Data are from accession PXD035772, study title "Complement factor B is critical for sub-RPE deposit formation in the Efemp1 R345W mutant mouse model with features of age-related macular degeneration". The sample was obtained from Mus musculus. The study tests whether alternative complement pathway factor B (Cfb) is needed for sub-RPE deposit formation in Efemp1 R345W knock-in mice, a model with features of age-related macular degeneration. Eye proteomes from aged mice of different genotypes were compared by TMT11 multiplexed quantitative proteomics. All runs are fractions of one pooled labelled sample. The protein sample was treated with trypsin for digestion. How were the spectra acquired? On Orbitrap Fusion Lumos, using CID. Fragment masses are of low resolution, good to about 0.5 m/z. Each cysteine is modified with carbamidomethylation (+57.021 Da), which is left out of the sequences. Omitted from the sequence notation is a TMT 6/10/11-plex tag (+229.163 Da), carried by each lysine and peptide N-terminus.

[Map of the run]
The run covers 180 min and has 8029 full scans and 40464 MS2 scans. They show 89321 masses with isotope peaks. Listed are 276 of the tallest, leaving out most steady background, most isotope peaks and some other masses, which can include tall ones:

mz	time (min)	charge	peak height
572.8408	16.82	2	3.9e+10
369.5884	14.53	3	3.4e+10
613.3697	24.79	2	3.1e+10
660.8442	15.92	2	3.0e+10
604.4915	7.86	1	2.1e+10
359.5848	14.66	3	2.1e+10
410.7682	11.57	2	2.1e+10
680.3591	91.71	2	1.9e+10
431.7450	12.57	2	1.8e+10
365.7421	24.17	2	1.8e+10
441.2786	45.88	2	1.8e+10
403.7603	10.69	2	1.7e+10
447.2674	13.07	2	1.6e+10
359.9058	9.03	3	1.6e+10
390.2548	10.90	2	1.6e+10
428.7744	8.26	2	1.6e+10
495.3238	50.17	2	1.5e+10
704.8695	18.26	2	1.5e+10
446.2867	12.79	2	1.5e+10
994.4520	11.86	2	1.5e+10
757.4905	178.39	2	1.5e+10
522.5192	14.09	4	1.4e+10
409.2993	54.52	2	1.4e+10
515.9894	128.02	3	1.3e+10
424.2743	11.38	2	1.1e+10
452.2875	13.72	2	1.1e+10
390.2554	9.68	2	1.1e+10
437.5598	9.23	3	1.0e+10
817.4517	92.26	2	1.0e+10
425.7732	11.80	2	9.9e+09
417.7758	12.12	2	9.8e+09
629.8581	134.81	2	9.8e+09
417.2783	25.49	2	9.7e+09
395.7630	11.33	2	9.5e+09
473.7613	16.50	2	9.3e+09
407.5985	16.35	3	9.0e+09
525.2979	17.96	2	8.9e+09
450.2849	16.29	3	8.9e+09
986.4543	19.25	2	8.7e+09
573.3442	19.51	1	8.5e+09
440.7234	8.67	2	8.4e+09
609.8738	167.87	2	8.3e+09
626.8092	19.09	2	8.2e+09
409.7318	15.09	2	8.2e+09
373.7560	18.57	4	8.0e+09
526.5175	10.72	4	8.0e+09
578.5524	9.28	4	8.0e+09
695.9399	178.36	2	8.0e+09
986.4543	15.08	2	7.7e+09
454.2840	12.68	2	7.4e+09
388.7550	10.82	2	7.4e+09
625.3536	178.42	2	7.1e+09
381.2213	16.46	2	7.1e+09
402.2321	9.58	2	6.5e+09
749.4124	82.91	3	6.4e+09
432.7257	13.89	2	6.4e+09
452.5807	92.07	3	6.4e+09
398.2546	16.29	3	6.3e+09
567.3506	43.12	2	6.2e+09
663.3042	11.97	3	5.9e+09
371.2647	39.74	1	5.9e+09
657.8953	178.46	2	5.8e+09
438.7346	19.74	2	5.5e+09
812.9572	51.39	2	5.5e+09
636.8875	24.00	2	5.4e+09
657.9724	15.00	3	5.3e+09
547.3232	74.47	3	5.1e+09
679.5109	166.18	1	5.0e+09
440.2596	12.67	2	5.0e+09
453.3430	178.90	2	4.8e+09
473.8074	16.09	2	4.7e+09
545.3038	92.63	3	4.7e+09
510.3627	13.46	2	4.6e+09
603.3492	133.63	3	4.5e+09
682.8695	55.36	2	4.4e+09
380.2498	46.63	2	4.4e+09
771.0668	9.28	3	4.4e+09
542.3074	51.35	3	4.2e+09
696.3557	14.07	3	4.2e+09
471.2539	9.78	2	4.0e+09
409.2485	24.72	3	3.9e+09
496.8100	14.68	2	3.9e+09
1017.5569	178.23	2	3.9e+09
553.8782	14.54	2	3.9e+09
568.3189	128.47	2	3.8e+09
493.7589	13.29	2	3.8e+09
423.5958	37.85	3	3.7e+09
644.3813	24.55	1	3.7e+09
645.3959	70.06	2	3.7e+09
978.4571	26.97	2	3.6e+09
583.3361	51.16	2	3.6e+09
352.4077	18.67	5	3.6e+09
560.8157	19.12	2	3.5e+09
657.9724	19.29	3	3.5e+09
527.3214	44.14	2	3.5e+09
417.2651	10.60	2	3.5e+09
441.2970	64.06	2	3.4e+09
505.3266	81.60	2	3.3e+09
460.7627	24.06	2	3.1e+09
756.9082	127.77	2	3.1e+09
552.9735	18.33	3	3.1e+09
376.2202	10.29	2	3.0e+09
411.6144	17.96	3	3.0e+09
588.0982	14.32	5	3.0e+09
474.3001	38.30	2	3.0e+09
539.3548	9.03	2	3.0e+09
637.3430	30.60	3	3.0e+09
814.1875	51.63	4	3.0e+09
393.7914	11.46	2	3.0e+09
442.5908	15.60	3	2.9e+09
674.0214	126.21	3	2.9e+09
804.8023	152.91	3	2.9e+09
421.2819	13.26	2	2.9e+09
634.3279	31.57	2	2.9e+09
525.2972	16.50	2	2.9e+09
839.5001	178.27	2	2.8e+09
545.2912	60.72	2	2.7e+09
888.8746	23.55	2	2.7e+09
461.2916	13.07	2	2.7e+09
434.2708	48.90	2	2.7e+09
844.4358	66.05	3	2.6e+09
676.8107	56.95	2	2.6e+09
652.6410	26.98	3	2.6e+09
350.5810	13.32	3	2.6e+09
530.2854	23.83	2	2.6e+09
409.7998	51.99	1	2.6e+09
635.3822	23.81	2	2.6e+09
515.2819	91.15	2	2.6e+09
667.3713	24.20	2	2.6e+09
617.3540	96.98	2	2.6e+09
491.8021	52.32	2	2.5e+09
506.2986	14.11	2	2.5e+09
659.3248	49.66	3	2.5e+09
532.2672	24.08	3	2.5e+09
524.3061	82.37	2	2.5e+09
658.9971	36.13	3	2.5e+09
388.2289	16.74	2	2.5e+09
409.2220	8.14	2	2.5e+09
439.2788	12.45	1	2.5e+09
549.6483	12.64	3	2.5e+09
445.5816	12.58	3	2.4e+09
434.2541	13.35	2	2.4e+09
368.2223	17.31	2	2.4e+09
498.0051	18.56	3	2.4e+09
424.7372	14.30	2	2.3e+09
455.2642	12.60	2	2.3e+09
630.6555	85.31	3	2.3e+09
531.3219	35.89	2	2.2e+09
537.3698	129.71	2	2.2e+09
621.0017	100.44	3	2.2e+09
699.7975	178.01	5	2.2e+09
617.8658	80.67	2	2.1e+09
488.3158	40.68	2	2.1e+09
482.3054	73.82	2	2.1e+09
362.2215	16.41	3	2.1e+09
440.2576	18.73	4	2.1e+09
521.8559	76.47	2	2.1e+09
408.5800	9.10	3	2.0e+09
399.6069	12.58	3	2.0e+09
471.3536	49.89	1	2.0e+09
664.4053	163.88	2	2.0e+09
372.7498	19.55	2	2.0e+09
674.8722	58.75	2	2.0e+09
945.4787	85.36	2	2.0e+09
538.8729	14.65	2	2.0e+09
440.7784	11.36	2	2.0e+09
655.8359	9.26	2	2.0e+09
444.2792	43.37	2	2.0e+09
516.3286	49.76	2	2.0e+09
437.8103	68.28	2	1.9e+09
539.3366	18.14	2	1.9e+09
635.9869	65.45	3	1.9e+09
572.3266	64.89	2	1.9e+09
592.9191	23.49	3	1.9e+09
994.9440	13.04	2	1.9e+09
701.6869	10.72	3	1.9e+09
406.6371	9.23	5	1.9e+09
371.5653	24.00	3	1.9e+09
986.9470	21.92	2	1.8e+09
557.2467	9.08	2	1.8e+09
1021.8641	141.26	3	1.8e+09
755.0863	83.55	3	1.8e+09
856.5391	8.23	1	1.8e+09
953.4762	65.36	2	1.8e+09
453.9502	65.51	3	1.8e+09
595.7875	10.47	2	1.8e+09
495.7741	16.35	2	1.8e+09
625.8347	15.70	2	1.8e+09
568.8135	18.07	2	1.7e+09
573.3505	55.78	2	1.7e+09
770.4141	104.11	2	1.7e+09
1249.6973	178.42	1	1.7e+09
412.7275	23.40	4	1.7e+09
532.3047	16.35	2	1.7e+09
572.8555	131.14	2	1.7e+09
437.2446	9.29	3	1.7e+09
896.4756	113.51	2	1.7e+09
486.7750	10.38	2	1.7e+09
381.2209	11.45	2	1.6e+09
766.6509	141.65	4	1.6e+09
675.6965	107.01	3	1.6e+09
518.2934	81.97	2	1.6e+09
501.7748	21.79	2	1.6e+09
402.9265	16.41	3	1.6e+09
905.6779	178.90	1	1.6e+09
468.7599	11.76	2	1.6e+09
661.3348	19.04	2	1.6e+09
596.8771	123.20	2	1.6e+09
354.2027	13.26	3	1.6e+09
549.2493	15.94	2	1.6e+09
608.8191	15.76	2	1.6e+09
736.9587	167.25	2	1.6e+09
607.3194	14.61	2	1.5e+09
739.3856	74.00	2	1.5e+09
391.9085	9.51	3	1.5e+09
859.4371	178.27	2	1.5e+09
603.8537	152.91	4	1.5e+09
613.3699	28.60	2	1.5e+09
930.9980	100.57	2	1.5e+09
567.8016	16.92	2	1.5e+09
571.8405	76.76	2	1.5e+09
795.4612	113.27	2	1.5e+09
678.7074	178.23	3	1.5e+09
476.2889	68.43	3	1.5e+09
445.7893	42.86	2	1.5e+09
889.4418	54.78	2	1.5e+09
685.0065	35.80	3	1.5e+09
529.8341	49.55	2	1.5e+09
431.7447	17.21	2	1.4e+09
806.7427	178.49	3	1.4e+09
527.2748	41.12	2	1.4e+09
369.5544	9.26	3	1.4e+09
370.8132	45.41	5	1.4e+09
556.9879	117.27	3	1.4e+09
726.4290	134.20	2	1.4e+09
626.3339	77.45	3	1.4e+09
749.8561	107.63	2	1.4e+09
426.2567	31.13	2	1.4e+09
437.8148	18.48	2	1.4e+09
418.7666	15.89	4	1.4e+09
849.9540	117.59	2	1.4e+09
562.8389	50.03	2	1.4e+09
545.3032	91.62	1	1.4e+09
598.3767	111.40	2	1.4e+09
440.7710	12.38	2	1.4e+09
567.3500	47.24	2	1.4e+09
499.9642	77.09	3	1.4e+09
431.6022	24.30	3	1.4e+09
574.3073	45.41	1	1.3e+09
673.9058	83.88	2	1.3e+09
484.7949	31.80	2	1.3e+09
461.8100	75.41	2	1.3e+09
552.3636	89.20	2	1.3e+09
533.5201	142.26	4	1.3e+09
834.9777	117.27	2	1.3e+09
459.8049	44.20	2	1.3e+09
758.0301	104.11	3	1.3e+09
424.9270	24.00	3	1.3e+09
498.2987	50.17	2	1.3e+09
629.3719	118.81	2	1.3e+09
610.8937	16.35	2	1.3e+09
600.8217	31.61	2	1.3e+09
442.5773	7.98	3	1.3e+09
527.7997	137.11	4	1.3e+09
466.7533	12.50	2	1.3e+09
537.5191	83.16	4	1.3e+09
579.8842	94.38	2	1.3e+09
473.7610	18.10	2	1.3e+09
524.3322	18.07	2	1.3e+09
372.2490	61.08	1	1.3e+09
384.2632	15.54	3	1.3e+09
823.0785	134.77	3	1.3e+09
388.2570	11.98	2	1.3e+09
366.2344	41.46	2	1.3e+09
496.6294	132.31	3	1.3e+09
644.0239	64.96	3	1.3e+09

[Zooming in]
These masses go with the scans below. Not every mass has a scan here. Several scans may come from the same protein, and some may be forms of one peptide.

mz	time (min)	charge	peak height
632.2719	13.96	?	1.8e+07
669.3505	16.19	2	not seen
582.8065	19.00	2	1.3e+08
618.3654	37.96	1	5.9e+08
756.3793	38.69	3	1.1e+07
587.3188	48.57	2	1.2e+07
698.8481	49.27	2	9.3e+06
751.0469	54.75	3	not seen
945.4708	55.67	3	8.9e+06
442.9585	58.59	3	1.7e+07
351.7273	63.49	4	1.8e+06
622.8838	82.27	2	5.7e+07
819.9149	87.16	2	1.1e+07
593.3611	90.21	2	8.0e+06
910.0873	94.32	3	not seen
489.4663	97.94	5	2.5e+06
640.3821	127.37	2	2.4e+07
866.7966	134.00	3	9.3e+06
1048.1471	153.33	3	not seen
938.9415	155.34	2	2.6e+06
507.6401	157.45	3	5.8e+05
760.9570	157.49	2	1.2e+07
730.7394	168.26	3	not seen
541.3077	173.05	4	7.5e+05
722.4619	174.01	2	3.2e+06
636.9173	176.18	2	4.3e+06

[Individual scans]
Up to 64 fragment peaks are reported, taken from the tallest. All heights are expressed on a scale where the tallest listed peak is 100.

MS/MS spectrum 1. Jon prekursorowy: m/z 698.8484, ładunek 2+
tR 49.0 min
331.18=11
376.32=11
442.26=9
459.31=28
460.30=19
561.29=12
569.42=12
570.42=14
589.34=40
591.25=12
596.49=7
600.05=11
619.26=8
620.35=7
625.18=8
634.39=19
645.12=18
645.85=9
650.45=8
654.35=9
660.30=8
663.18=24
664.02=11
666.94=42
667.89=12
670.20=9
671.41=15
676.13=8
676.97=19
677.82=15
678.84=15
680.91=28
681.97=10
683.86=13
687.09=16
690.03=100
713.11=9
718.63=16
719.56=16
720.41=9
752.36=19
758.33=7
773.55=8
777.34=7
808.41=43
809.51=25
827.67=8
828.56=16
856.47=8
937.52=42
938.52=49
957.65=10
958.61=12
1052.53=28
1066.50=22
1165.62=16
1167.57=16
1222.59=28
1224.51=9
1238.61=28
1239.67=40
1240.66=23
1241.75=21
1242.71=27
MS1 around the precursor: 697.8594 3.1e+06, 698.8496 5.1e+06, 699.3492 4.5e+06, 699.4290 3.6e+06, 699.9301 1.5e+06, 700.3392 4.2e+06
Matches:
1. TEEYGENLGR (almost certain)
From: Nesprin-2 (Syne2, Q6ZWQ0)
Peak annotations: [(459.31, "y4"), (808.41, "y7"), (937.52, "y8"), (1066.50, "y9"), (331.18, "b1"), (460.30, "b2"), (589.34, "b3"), (752.36, "b4"), (938.52, "b6"), (1052.53, "b7"), (1165.62, "b8"), (1222.59, "b9"), (561.29, "a3"), (442.26, "b2-H2O or y4-NH3"), (690.03, "p-H2O(2+)")]

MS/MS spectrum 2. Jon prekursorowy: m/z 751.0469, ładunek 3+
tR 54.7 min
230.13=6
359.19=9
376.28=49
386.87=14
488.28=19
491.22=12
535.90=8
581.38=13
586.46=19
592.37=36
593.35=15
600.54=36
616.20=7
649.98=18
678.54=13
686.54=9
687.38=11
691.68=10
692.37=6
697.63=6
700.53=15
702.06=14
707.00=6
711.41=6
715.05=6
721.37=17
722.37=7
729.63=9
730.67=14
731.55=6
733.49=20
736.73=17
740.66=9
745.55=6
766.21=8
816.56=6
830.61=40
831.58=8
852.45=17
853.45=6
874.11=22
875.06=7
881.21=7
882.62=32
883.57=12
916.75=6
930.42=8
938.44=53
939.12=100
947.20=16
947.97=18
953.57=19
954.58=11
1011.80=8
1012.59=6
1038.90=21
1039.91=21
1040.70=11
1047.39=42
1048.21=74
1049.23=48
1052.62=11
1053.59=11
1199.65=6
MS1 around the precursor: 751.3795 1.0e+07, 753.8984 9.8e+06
Matches:
1. EEQRPSNEVTMETDK (almost certain)
From: Protein FAM114A2 (Fam114a2, Q8VE88)
Peak annotations: [(376.28, "y1"), (491.22, "y2"), (592.37, "y3"), (721.37, "y4"), (852.45, "y5"), (953.57, "y6"), (1052.62, "y7"), (740.66, "y11(2+)"), (882.62, "y13(2+)"), (947.20, "y14(2+)"), (359.19, "b1"), (488.28, "b2"), (616.20, "b3"), (386.87, "b4(2+)"), (535.90, "b7(2+)"), (1199.65, "b8"), (600.54, "b8(2+)"), (649.98, "b9(2+)"), (700.53, "b10(2+)"), (766.21, "b11(2+)"), (830.61, "b12(2+)"), (881.21, "b13(2+)"), (938.44, "b14(2+)"), (593.35, "y3 13C"), (722.37, "y4 13C"), (853.45, "y5 13C"), (954.58, "y6 13C")]

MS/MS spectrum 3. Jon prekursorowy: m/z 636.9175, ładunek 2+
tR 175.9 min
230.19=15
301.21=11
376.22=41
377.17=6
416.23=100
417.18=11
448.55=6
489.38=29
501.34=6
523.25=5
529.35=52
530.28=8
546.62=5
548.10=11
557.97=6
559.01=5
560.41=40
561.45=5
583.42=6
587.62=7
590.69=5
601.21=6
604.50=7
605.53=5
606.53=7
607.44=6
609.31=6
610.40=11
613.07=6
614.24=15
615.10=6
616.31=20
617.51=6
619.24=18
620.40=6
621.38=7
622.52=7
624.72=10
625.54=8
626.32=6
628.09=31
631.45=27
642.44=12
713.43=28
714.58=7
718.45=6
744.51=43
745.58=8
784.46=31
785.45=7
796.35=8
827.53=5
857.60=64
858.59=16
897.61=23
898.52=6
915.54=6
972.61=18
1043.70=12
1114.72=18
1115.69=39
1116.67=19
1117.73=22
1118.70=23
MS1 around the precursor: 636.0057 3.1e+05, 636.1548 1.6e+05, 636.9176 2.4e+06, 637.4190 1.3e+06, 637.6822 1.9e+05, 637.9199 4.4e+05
Matches:
1. ADIIAALK (almost certain)
From: Protein O-mannosyl-transferase TMEM260 (Tmem260, Q8BMD6)
Peak annotations: [(376.22, "y1"), (489.38, "y2"), (560.41, "y3"), (631.45, "y4"), (744.51, "y5"), (857.60, "y6"), (972.61, "y7"), (301.21, "b1"), (416.23, "b2"), (529.35, "b3"), (642.44, "b4"), (713.43, "b5"), (784.46, "b6"), (897.61, "b7"), (501.34, "a3"), (628.09, "p-H2O(2+)"), (377.17, "y1 13C"), (417.18, "b2 13C"), (530.28, "b3 13C"), (561.45, "y3 13C"), (714.58, "b5 13C"), (745.58, "y5 13C"), (785.45, "b6 13C"), (858.59, "y6 13C"), (898.52, "b7 13C")]

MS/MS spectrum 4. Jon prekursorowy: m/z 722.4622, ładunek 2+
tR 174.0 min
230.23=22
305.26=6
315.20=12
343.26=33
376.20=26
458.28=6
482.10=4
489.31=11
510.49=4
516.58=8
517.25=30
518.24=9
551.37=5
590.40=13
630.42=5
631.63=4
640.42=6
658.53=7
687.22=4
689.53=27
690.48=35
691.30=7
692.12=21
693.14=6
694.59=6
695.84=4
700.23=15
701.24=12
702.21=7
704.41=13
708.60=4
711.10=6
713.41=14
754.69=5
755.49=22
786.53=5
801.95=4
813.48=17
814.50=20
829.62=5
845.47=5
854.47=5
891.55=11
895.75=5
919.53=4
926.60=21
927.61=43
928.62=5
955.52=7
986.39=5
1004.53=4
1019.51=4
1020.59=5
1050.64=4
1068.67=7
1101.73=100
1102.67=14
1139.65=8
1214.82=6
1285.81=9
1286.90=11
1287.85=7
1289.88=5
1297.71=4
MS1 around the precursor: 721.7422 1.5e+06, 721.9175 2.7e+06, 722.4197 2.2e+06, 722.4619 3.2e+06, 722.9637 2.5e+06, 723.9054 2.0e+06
Matches:
1. LPLSDVTIK (almost certain)
From: Nesprin-2 (Syne2, Q6ZWQ0)
Peak annotations: [(376.20, "y1"), (489.31, "y2"), (590.40, "y3"), (689.53, "y4"), (891.55, "y6"), (1101.73, "y8"), (551.37, "y8(2+)"), (343.26, "b1"), (640.42, "b4"), (755.49, "b5"), (854.47, "b6"), (955.52, "b7"), (1068.67, "b8"), (786.53, "y5-H2O"), (1050.64, "b8-H2O"), (315.20, "a1"), (927.61, "a7"), (713.41, "p-H2O(2+)"), (1102.67, "y8 13C")]

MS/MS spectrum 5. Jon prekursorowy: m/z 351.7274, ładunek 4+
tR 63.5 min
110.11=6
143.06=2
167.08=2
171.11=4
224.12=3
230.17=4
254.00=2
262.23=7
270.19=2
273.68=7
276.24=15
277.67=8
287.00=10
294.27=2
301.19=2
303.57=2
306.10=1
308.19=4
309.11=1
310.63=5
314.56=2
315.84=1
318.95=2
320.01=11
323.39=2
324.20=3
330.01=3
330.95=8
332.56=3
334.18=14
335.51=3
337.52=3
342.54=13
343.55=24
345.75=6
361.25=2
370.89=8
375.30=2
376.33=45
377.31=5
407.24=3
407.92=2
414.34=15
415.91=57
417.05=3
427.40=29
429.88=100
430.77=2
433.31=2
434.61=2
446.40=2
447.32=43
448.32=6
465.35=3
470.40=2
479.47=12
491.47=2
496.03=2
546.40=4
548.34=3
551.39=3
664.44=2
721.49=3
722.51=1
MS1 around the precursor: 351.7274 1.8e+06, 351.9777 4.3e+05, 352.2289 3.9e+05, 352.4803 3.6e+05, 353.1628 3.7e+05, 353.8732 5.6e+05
Matches:
1. ALHLGHVAK (almost certain)
From: ATP-dependent DNA helicase DDX31 (Ddx31, Q6NZQ2)
Peak annotations: [(376.33, "y1"), (447.32, "y2"), (546.40, "y3"), (342.54, "y4(2+)"), (370.89, "y5(2+)"), (427.40, "y6(2+)"), (301.19, "b1"), (414.34, "b2"), (551.39, "b3"), (276.24, "b3(2+)"), (664.44, "b4"), (721.49, "b5"), (429.88, "b6(2+)"), (287.00, "b6(3+)"), (479.47, "b7(2+)"), (320.01, "b7(3+)"), (343.55, "b8(3+)"), (110.11, "immonium H"), (377.31, "y1 13C"), (448.32, "y2 13C"), (722.51, "b5 13C")]

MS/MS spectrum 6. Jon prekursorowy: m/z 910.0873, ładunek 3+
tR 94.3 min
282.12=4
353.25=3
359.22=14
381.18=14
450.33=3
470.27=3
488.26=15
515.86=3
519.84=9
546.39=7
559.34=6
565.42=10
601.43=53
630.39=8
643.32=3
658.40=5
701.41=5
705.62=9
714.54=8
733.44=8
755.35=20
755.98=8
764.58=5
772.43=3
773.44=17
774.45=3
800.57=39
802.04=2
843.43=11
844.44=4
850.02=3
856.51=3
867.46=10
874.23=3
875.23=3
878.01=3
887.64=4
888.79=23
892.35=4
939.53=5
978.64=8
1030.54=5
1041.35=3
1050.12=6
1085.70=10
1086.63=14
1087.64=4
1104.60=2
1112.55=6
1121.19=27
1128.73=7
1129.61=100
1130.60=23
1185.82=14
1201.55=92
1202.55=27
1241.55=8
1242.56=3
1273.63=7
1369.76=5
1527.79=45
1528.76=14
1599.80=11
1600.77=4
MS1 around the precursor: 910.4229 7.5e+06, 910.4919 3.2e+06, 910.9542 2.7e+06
Matches:
1. QTAQDPCVPDSVPGCDAAAAEPSR (almost certain)
From: RNA cytosine C(5)-methyltransferase NSUN2 (Nsun2, Q1HFZ0)
Peak annotations: [(359.22, "y3"), (488.26, "y4"), (559.34, "y5"), (630.39, "y6"), (701.41, "y7"), (772.43, "y8"), (1104.60, "y11"), (1201.55, "y12"), (601.43, "y12(2+)"), (1599.80, "y16"), (800.57, "y16(2+)"), (850.02, "y17(2+)"), (978.64, "y19(2+)"), (658.40, "b4"), (773.44, "b5"), (1030.54, "b7"), (1129.61, "b8"), (565.42, "b8(2+)"), (1527.79, "b12"), (764.58, "b12(2+)"), (1050.12, "b18(2+)"), (1085.70, "b19(2+)"), (1121.19, "b20(2+)"), (1185.82, "b21(2+)"), (470.27, "y4-H2O"), (774.45, "b5 13C"), (1130.60, "b8 13C"), (1202.55, "y12 13C"), (1528.76, "b12 13C"), (1600.77, "y16 13C")]

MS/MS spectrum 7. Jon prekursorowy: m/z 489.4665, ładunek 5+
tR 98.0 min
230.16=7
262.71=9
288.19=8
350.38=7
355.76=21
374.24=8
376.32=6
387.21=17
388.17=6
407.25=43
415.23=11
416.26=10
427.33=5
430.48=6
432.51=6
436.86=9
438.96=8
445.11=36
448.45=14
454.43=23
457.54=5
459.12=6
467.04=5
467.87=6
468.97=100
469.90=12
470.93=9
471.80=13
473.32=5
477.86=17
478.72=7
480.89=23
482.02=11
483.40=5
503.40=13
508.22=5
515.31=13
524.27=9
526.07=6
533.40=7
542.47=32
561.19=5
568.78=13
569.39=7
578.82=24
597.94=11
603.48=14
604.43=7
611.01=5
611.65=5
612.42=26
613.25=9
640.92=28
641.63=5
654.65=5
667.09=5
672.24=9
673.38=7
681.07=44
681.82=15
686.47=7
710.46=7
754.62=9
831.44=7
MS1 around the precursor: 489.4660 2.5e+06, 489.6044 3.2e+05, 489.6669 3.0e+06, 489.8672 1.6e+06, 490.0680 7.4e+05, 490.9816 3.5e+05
Matches:
1. VTLRGPEPGSHFPEGEHVIR (almost certain)
From: Sushi repeat-containing protein SRPX2 (Srpx2, Q8R054)
Peak annotations: [(288.19, "y2"), (387.21, "y3"), (524.27, "y4"), (262.71, "y4(2+)"), (710.46, "y6"), (355.76, "y6(2+)"), (468.97, "y8(2+)"), (542.47, "y9(2+)"), (611.01, "y10(2+)"), (436.86, "y11(3+)"), (568.78, "b9(2+)"), (612.42, "b10(2+)"), (681.07, "b11(2+)"), (454.43, "b11(3+)"), (754.62, "b12(2+)"), (578.82, "b14(3+)"), (597.94, "b15(3+)"), (640.92, "b16(3+)"), (603.48, "b10-H2O(2+)"), (515.31, "a3"), (388.17, "y3 13C")]

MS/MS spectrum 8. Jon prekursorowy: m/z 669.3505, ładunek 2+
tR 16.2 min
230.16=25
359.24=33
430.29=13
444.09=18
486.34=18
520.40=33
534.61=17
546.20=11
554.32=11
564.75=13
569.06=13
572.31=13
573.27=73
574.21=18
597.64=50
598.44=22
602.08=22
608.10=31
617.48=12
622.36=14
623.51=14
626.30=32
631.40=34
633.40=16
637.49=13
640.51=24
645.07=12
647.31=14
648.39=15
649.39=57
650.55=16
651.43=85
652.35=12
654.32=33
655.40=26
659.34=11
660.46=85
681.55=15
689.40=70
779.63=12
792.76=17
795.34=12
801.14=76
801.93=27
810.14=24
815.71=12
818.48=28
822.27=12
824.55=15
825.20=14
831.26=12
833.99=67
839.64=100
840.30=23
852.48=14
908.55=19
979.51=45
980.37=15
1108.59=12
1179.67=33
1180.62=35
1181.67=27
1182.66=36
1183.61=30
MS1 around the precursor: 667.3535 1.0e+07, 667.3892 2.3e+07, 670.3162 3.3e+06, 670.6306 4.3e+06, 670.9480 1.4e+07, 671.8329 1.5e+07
Matches:
1. EAGSDESGK (highly likely)
From: Rab11 family-interacting protein 1 (Rab11fip1, E9Q8L9)
Peak annotations: [(520.40, "y3"), (649.39, "y4"), (908.55, "y7"), (979.51, "y8"), (359.24, "b1"), (430.29, "b2"), (689.40, "b5"), (818.48, "b6"), (660.46, "p-H2O(2+)"), (650.55, "y4 13C"), (980.37, "y8 13C")]

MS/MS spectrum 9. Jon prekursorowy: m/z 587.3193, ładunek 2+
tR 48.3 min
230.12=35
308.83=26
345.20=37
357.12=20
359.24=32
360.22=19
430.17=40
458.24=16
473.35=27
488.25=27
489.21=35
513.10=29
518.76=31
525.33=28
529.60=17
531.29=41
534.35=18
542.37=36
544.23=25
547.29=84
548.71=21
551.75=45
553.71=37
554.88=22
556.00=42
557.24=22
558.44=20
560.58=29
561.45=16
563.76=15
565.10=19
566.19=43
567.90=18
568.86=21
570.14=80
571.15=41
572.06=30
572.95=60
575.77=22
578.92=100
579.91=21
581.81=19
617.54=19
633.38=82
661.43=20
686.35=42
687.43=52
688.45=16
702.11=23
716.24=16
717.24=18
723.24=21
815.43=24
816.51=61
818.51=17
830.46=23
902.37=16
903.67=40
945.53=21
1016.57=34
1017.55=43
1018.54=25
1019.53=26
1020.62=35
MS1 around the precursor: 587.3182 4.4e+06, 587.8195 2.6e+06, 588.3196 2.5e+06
Matches:
1. DIVEESPR (almost certain)
From: Guanine nucleotide-binding protein-like 3 (Gnl3, Q8CI11)
Peak annotations: [(359.24, "y3"), (488.25, "y4"), (617.54, "y5"), (716.24, "y6"), (345.20, "b1"), (458.24, "b2"), (686.35, "b4"), (815.43, "b5"), (902.37, "b6"), (430.17, "a2")]

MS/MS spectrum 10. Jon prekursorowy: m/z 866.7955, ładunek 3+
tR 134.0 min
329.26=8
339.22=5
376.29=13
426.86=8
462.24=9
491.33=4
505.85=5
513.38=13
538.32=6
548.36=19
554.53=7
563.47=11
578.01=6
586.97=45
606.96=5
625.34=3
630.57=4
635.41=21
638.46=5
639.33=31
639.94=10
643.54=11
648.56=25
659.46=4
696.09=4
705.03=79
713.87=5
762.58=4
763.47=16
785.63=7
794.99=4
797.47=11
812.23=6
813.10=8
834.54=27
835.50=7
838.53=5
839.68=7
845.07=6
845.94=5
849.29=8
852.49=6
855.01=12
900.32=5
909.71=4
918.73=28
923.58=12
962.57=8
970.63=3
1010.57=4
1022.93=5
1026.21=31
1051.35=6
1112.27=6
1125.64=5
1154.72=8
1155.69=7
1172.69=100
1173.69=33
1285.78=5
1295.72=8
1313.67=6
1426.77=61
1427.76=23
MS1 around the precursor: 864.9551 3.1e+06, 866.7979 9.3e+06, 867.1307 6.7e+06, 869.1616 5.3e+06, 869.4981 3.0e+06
Matches:
1. VPSPGNAASDSTLPLQAQSGDK (almost certain)
From: Nesprin-2 (Syne2, Q6ZWQ0)
Peak annotations: [(376.29, "y1"), (491.33, "y2"), (548.36, "y3"), (635.41, "y4"), (763.47, "y5"), (834.54, "y6"), (962.57, "y7"), (538.32, "y8(2+)"), (1172.69, "y9"), (586.97, "y9(2+)"), (1285.78, "y10"), (643.54, "y10(2+)"), (794.99, "y13(2+)"), (838.53, "y14(2+)"), (329.26, "b1"), (513.38, "b3"), (852.49, "b7"), (923.58, "b8"), (462.24, "b8(2+)"), (1010.57, "b9"), (1125.64, "b10"), (563.47, "b10(2+)"), (606.96, "b11(2+)"), (1313.67, "b12"), (1426.77, "b13"), (713.87, "b13(2+)"), (762.58, "b14(2+)"), (918.73, "b17(2+)"), (1026.21, "b19(2+)"), (1112.27, "b21(2+)"), (1154.72, "y9-H2O"), (1295.72, "b12-H2O"), (648.56, "b12-H2O(2+)"), (705.03, "b13-H2O(2+)"), (1173.69, "y9 13C"), (1427.76, "b13 13C")]

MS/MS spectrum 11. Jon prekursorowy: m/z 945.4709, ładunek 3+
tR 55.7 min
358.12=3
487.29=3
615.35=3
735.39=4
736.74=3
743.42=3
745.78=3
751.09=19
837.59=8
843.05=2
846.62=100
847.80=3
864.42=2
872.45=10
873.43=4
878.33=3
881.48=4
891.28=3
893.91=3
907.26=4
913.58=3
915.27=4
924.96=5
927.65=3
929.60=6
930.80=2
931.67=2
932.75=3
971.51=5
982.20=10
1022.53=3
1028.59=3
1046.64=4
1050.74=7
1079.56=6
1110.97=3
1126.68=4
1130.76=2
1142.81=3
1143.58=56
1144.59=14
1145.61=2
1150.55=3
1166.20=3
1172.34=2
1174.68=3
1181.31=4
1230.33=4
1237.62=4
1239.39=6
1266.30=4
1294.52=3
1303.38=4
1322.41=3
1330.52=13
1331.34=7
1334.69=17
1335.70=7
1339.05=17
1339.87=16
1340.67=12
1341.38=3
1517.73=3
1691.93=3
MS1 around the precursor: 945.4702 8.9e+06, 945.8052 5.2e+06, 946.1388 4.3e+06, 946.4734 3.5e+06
Matches:
1. QEQQEVGDKPSAGASECTVAER (almost certain)
From: Nesprin-2 (Syne2, Q6ZWQ0)
Peak annotations: [(735.39, "y6"), (864.42, "y7"), (1022.53, "y9"), (1079.56, "y10"), (1150.55, "y11"), (1237.62, "y12"), (1334.69, "y13"), (1691.93, "y14"), (846.62, "y14(2+)"), (932.75, "y16(2+)"), (982.20, "y17(2+)"), (1046.64, "y18(2+)"), (1174.68, "y20(2+)"), (487.29, "b2"), (615.35, "b3"), (743.42, "b4"), (872.45, "b5"), (971.51, "b6"), (1028.59, "b7"), (1143.58, "b8"), (751.09, "b9(2+)"), (843.05, "b11(2+)"), (907.26, "b13(2+)"), (1050.74, "b16(2+)"), (1130.76, "b17(2+)"), (1181.31, "b18(2+)"), (1266.30, "b20(2+)"), (1330.52, "b21(2+)"), (873.43, "b5 13C"), (1144.59, "b8 13C"), (1335.70, "y13 13C")]

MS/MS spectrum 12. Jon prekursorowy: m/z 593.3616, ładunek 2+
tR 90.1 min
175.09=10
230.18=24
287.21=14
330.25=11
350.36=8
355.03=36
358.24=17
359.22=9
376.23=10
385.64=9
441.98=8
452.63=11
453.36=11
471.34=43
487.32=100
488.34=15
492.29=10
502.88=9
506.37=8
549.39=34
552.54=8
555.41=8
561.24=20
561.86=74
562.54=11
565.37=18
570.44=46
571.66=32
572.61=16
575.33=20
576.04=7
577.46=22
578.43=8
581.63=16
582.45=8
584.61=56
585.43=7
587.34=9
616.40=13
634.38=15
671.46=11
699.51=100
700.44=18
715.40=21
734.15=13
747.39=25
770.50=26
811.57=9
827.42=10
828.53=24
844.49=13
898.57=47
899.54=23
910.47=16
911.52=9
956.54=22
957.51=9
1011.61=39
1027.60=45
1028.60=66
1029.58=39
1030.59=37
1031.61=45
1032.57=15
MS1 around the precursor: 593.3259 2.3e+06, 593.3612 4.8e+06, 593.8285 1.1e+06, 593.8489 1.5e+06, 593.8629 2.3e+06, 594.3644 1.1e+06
Matches:
1. GALVEAQLR (almost certain)
From: Rab11 family-interacting protein 1 (Rab11fip1, E9Q8L9)
Peak annotations: [(175.09, "y1"), (487.32, "y4"), (616.40, "y5"), (715.40, "y6"), (828.53, "y7"), (899.54, "y8"), (287.21, "b1"), (358.24, "b2"), (471.34, "b3"), (570.44, "b4"), (699.51, "b5"), (770.50, "b6"), (898.57, "b7"), (1011.61, "b8"), (453.36, "b3-H2O"), (552.54, "b4-H2O"), (330.25, "a2"), (671.46, "a5"), (584.61, "p-H2O(2+)"), (488.34, "y4 13C"), (700.44, "b5 13C")]

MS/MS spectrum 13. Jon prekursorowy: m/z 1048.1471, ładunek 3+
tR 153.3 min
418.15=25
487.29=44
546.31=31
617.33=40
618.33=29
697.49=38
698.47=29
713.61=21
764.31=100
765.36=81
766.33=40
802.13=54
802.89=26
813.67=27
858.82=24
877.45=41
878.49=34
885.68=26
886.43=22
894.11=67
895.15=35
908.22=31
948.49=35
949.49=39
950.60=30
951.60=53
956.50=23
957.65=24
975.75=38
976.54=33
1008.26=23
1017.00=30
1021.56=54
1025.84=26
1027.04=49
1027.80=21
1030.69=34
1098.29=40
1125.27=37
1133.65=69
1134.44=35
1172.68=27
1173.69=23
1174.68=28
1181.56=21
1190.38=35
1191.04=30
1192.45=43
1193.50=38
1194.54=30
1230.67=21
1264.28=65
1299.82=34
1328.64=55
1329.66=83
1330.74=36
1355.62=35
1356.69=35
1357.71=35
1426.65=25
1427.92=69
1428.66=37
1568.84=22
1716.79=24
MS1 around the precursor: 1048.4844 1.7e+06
Matches:
1. QEPLGSDSEGVN[+0.9840]CLAYDEAIM[+15.9949]AQQDR (less likely)
2. QEPLGSDSEGVNCLAYDEAIM[+15.9949]AQQDR as its M+1 isotope (less likely)
3. Q[+0.9840]EPLGSDSEGVNCLAYDEAIM[+15.9949]AQQDR (less likely)
From: Ubiquitin thioesterase OTUB1 (Otub1, Q7TQI3), if the peptide is right
Peak annotations (top candidate): [(418.15, "y3"), (546.31, "y4"), (617.33, "y5"), (764.31, "y6"), (877.45, "y7"), (948.49, "y8"), (1192.45, "y10"), (1355.62, "y11"), (1426.65, "y12"), (908.22, "y15(2+)"), (957.65, "y16(2+)"), (487.29, "b2"), (697.49, "b4"), (956.50, "b7"), (1172.68, "b9"), (1716.79, "b14"), (858.82, "b14(2+)"), (1098.29, "b18(2+)"), (1133.65, "b19(2+)"), (1190.38, "b20(2+)"), (885.68, "b15-H2O(2+)"), (1328.64, "b11 or y24(2+)"), (1173.69, "b9 13C"), (1193.50, "y10 13C"), (1356.69, "y11 13C")]

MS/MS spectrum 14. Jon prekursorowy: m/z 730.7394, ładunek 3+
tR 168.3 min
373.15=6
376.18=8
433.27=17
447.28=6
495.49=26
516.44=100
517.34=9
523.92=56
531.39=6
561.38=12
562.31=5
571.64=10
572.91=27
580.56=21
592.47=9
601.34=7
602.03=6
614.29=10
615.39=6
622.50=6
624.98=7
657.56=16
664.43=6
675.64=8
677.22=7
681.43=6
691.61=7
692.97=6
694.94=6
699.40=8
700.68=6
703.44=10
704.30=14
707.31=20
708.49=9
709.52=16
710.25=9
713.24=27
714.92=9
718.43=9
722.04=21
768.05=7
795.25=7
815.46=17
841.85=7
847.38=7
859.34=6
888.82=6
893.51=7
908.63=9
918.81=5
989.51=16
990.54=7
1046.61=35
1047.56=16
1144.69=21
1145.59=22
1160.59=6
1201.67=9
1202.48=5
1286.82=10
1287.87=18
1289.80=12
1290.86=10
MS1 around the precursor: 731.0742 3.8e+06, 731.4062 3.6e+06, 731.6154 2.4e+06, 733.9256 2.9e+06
Matches:
1. QFAAQANAIGPW[+31.9898]IQGK (highly likely)
From: Alpha-actinin-3 (Actn3, O88990)
Peak annotations: [(376.18, "y1"), (433.27, "y2"), (561.38, "y3"), (989.51, "y6"), (495.49, "y6(2+)"), (1046.61, "y7"), (523.92, "y7(2+)"), (580.56, "y8(2+)"), (516.44, "b8(2+)"), (1144.69, "b9"), (572.91, "b9(2+)"), (1201.67, "b10"), (601.34, "b10(2+)"), (815.46, "b13(2+)"), (592.47, "b10-H2O(2+)"), (562.31, "y3 13C"), (990.54, "y6 13C"), (1047.56, "y7 13C"), (1202.48, "b10 13C")]

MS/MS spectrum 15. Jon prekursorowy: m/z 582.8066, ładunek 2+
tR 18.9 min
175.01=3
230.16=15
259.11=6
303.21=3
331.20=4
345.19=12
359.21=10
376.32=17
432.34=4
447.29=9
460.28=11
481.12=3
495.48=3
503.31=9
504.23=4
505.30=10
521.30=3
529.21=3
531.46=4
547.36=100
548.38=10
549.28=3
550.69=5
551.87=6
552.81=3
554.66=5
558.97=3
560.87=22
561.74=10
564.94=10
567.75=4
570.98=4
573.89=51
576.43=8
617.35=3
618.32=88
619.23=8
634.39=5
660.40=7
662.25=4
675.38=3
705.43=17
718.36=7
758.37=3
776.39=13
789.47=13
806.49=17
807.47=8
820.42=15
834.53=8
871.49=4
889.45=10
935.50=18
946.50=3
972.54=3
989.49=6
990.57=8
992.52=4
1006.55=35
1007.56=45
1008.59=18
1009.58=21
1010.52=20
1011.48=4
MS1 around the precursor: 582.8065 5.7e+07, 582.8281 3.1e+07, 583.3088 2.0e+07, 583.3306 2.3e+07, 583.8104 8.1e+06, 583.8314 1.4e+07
Matches:
1. DSADGTITR (almost certain)
From: Sushi repeat-containing protein SRPX2 (Srpx2, Q8R054)
Peak annotations: [(175.01, "y1"), (547.36, "y5"), (820.42, "y8"), (345.19, "b1"), (432.34, "b2"), (503.31, "b3"), (618.32, "b4"), (675.38, "b5"), (776.39, "b6"), (889.45, "b7"), (990.57, "b8"), (259.11, "y2-NH3"), (758.37, "b6-H2O"), (871.49, "b7-H2O"), (972.54, "b8-H2O"), (573.89, "p-H2O(2+)"), (548.38, "y5 13C"), (619.23, "b4 13C")]

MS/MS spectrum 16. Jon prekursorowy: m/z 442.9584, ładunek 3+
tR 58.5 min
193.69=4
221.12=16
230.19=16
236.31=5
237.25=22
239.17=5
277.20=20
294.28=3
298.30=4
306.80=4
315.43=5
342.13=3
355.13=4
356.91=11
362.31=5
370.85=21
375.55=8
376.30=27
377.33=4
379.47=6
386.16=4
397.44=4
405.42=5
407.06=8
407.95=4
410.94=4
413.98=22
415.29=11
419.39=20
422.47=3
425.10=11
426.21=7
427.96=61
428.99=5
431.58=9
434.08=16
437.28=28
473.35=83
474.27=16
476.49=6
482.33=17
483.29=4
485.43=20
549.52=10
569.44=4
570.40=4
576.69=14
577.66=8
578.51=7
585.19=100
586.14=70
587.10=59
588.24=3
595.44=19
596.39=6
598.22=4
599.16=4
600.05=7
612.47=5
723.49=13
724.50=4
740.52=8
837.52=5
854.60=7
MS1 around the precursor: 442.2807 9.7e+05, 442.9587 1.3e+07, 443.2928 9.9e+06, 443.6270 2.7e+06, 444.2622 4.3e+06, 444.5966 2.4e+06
Matches:
1. RLLQNPK (highly likely)
From: Adenylate kinase 8 (Ak8, Q32M07) (or a close relative)
Peak annotations: [(376.30, "y1"), (473.35, "y2"), (237.25, "y2(2+)"), (386.16, "b1"), (612.47, "b3"), (740.52, "b4"), (370.85, "b4(2+)"), (854.60, "b5"), (427.96, "b5(2+)"), (476.49, "b6(2+)"), (570.40, "y3-NH3"), (482.33, "b2-NH3"), (595.44, "b3-NH3"), (437.28, "p-H2O(3+)"), (377.33, "y1 13C"), (474.27, "y2 13C"), (483.29, "b2-NH3 13C"), (596.39, "b3-NH3 13C")]

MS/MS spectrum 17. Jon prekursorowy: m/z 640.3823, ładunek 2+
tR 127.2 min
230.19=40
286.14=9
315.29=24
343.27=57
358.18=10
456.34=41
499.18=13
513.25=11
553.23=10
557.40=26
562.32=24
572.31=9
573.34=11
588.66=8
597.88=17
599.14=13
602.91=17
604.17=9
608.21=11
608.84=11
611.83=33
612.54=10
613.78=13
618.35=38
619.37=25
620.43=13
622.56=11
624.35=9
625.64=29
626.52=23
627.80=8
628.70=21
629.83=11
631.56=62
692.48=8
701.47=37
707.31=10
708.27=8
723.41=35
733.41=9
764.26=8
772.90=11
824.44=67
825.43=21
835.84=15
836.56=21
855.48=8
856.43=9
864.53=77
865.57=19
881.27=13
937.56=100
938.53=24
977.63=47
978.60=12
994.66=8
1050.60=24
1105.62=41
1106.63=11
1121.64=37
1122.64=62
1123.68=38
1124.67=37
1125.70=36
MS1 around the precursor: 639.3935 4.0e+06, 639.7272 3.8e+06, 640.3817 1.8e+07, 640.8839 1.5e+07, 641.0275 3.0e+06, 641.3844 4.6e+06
Matches:
1. LLTSGYLQR (almost certain)
From: Ubiquitin thioesterase OTUB1 (Otub1, Q7TQI3)
Peak annotations: [(723.41, "y6"), (824.44, "y7"), (937.56, "y8"), (343.27, "b1"), (456.34, "b2"), (557.40, "b3"), (701.47, "b5"), (864.53, "b6"), (977.63, "b7"), (1105.62, "b8"), (286.14, "y2-NH3"), (562.32, "y4-NH3"), (315.29, "a1"), (836.56, "a6"), (631.56, "p-H2O(2+)"), (825.43, "y7 13C"), (865.57, "b6 13C"), (938.53, "y8 13C"), (978.60, "b7 13C"), (1106.63, "b8 13C")]

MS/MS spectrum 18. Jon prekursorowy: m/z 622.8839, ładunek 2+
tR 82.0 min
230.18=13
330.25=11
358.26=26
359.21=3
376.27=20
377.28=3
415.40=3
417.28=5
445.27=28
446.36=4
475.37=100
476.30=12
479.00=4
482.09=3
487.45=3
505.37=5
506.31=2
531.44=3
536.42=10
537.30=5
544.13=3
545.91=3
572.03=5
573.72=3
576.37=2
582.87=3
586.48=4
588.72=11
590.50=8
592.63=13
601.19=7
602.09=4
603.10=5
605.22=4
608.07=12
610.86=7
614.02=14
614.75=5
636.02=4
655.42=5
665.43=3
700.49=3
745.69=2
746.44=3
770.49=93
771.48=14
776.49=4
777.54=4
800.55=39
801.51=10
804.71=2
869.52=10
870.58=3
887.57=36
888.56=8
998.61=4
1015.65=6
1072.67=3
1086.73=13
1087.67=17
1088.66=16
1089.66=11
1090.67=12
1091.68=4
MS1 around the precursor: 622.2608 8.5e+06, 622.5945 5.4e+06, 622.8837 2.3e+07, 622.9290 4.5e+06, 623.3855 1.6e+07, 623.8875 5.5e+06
Matches:
1. QSPIDVK (more likely than not)
From: Carbonic anhydrase 6 (Ca6, P18761), if the peptide is right
Peak annotations: [(376.27, "y1"), (475.37, "y2"), (590.50, "y3"), (800.55, "y5"), (887.57, "y6"), (358.26, "b1"), (445.27, "b2"), (655.42, "b4"), (770.49, "b5"), (869.52, "b6"), (330.25, "a1"), (417.28, "a2"), (614.02, "p-H2O(2+)"), (377.28, "y1 13C"), (446.36, "b2 13C"), (476.30, "y2 13C"), (771.48, "b5 13C"), (801.51, "y5 13C"), (888.56, "y6 13C")]

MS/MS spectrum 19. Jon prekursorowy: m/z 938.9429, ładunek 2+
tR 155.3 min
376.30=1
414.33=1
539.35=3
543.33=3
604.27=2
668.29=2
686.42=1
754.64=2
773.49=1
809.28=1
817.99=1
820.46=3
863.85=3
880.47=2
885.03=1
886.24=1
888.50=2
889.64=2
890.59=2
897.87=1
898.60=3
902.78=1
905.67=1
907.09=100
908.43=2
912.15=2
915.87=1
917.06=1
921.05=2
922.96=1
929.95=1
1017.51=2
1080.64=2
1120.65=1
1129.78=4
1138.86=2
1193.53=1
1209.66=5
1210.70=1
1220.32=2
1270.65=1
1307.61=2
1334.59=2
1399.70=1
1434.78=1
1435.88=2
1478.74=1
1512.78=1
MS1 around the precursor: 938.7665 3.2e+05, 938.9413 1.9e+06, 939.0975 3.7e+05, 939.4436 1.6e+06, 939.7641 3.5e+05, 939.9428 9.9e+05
Matches:
1. ALEYNIFEGM[+15.9949]ECR (about even)
From: Dihydropyrimidinase-related protein 2 (Dpysl2, O08553), if the peptide is right
Peak annotations: [(668.29, "y5"), (543.33, "b3"), (820.46, "b5"), (1080.64, "b7"), (1209.66, "b8"), (1210.70, "b8 13C")]

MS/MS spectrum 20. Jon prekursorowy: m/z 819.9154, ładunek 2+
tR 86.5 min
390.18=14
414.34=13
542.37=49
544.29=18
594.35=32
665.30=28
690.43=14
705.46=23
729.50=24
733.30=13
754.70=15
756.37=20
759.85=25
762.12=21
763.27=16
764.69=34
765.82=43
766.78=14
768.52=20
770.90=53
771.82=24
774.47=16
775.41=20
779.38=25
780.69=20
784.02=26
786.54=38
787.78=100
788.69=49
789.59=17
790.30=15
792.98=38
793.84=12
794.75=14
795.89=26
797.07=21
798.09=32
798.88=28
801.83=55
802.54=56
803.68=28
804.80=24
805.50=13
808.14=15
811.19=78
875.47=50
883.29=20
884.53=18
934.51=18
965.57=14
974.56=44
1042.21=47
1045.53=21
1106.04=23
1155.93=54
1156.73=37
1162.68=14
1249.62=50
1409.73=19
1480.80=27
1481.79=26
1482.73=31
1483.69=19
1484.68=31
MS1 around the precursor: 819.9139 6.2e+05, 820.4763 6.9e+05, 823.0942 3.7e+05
Matches:
1. CSNNGLVAGFQSR (almost certain)
From: Dermatopontin (Dpt, Q9QZZ6)
Peak annotations: [(594.35, "y5"), (665.30, "y6"), (934.51, "y9"), (1162.68, "y11"), (1249.62, "y12"), (705.46, "b4"), (875.47, "b6"), (974.56, "b7"), (1045.53, "b8"), (390.18, "y3 or b1"), (811.19, "p-H2O(2+)")]

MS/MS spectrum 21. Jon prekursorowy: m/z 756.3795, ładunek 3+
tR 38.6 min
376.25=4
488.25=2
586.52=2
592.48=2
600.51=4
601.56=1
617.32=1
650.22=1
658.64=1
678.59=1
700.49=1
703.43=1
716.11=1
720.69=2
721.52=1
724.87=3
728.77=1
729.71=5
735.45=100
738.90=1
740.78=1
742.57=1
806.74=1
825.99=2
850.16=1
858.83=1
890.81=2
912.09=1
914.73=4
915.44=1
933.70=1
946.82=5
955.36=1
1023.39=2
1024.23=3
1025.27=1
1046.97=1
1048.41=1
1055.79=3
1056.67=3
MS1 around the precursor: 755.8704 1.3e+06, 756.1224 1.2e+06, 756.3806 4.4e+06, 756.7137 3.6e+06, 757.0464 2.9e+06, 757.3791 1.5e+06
Against scan 2, the neutral mass is about 16.00 Da heavier. Recurring here: scan 2's b8(2+), y1 and y3. Shifted by that mass, divided by the ion's charge: scan 2's y13(2+) to 890.81.
Matches:
1. EEQRPSNEVTM[+15.9949]ETDK (highly likely)
From: Protein FAM114A2 (Fam114a2, Q8VE88)
Peak annotations: [(376.25, "y1"), (592.48, "y3"), (890.81, "y13(2+)"), (600.51, "b8(2+)")]

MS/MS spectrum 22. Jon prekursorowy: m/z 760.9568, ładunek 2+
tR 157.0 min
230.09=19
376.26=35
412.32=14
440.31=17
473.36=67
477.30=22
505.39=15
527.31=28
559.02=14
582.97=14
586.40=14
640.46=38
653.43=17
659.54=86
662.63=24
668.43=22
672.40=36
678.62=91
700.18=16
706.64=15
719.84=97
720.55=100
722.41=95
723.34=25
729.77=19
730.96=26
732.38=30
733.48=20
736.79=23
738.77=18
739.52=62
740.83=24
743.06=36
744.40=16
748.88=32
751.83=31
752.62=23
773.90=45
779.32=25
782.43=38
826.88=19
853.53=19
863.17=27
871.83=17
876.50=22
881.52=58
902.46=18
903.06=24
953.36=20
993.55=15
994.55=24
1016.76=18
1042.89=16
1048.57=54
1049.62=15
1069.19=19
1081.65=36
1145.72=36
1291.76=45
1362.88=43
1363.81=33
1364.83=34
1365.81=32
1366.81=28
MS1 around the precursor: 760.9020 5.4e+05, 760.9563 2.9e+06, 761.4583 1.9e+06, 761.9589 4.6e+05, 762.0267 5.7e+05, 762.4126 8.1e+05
Matches:
1. PLSLVNYEK (almost certain)
From: Carbonic anhydrase 6 (Ca6, P18761)
Peak annotations: [(376.26, "y1"), (505.39, "y2"), (668.43, "y3"), (782.43, "y4"), (881.52, "y5"), (994.55, "y6"), (1081.65, "y7"), (440.31, "b2"), (527.31, "b3"), (640.46, "b4"), (739.52, "b5"), (853.53, "b6"), (1016.76, "b7"), (1145.72, "b8"), (412.32, "a2"), (751.83, "p-H2O(2+)")]

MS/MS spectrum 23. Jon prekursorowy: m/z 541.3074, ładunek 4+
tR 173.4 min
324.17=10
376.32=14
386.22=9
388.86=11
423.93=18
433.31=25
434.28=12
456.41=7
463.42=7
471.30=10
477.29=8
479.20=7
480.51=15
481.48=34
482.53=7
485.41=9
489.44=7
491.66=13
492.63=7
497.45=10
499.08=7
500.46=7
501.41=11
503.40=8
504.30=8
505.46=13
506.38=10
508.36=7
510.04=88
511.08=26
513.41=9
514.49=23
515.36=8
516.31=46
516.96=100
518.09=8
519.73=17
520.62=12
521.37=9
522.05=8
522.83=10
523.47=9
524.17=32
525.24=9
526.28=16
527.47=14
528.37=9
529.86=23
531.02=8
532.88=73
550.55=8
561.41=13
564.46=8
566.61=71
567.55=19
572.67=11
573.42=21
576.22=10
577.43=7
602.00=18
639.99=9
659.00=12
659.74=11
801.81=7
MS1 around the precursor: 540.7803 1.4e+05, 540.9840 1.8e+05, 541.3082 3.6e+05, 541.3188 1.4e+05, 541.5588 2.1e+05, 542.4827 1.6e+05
Compared with scan 14, this peptide measures about 28.00 Da lighter. Shared peaks include that scan's b8(2+), y1, y2 and y3. Shifted by that mass, divided by the ion's charge: scan 14's y6(2+) to 481.48, y7(2+) to 510.04, y8(2+) to 566.61.
Matches:
1. QFAAQANAIGPW[+3.9949]IQGK (highly likely)
From: Alpha-actinin-3 (Actn3, O88990)
Peak annotations: [(376.32, "y1"), (433.31, "y2"), (561.41, "y3"), (481.48, "y6(2+)"), (510.04, "y7(2+)"), (566.61, "y8(2+)"), (659.00, "y10(2+)"), (505.46, "b2"), (516.31, "b8(2+)"), (477.29, "a2")]

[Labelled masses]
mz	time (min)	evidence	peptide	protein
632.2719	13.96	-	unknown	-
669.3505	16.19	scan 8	EAGSDESGK	Rab11fip1
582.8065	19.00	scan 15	DSADGTITR	Srpx2
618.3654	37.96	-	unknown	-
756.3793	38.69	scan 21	EEQRPSNEVTM[+15.9949]ETDK	Fam114a2
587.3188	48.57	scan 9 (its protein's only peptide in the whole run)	DIVEESPR	Gnl3 (rests on one peptide)
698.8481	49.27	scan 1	TEEYGENLGR	Syne2
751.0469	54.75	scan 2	EEQRPSNEVTMETDK	Fam114a2
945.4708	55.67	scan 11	QEQQEVGDKPSAGASECTVAER	Syne2
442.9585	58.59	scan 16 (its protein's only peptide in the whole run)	RLLQNPK	Ak8 (or a close relative) (rests on one peptide)
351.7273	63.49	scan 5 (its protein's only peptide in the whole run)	ALHLGHVAK	Ddx31 (rests on one peptide)
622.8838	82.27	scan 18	QSPIDVK (uncertain)	Ca6, if the peptide is right
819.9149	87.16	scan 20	CSNNGLVAGFQSR	Dpt
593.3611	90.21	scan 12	GALVEAQLR	Rab11fip1
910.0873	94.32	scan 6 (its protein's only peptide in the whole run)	QTAQDPCVPDSVPGCDAAAAEPSR	Nsun2 (rests on one peptide)
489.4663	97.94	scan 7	VTLRGPEPGSHFPEGEHVIR	Srpx2
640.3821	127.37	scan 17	LLTSGYLQR	Otub1
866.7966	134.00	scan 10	VPSPGNAASDSTLPLQAQSGDK	Syne2
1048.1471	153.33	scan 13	QEPLGSDSEGVN[+0.9840]CLAYDEAIM[+15.9949]AQQDR (only a guess)	Otub1, if the peptide is right
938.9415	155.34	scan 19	ALEYNIFEGM[+15.9949]ECR (uncertain)	Dpysl2, if the peptide is right
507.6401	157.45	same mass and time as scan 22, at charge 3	PLSLVNYEK	Ca6
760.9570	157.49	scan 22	PLSLVNYEK	Ca6
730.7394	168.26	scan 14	QFAAQANAIGPW[+31.9898]IQGK	Actn3
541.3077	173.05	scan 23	QFAAQANAIGPW[+3.9949]IQGK	Actn3
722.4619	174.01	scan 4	LPLSDVTIK	Syne2
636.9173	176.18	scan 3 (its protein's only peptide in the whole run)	ADIIAALK	Tmem260 (rests on one peptide)

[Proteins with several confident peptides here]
- Scans 1, 4, 10 and 11: 4 peptides of Nesprin-2 (Syne2, Q6ZWQ0). These scans cover residues 1624-1633, 4063-4084, 4417-4438 and 5545-5553 of its 6874 residues.
- Scans 7 and 15: 2 peptides of Sushi repeat-containing protein SRPX2 (Srpx2, Q8R054). These scans cover residues 215-243 of its 468 residues.
- Scans 8 and 12: 2 peptides of Rab11 family-interacting protein 1 (Rab11fip1, E9Q8L9). These scans cover residues 467-475 and 666-674 of its 1166 residues.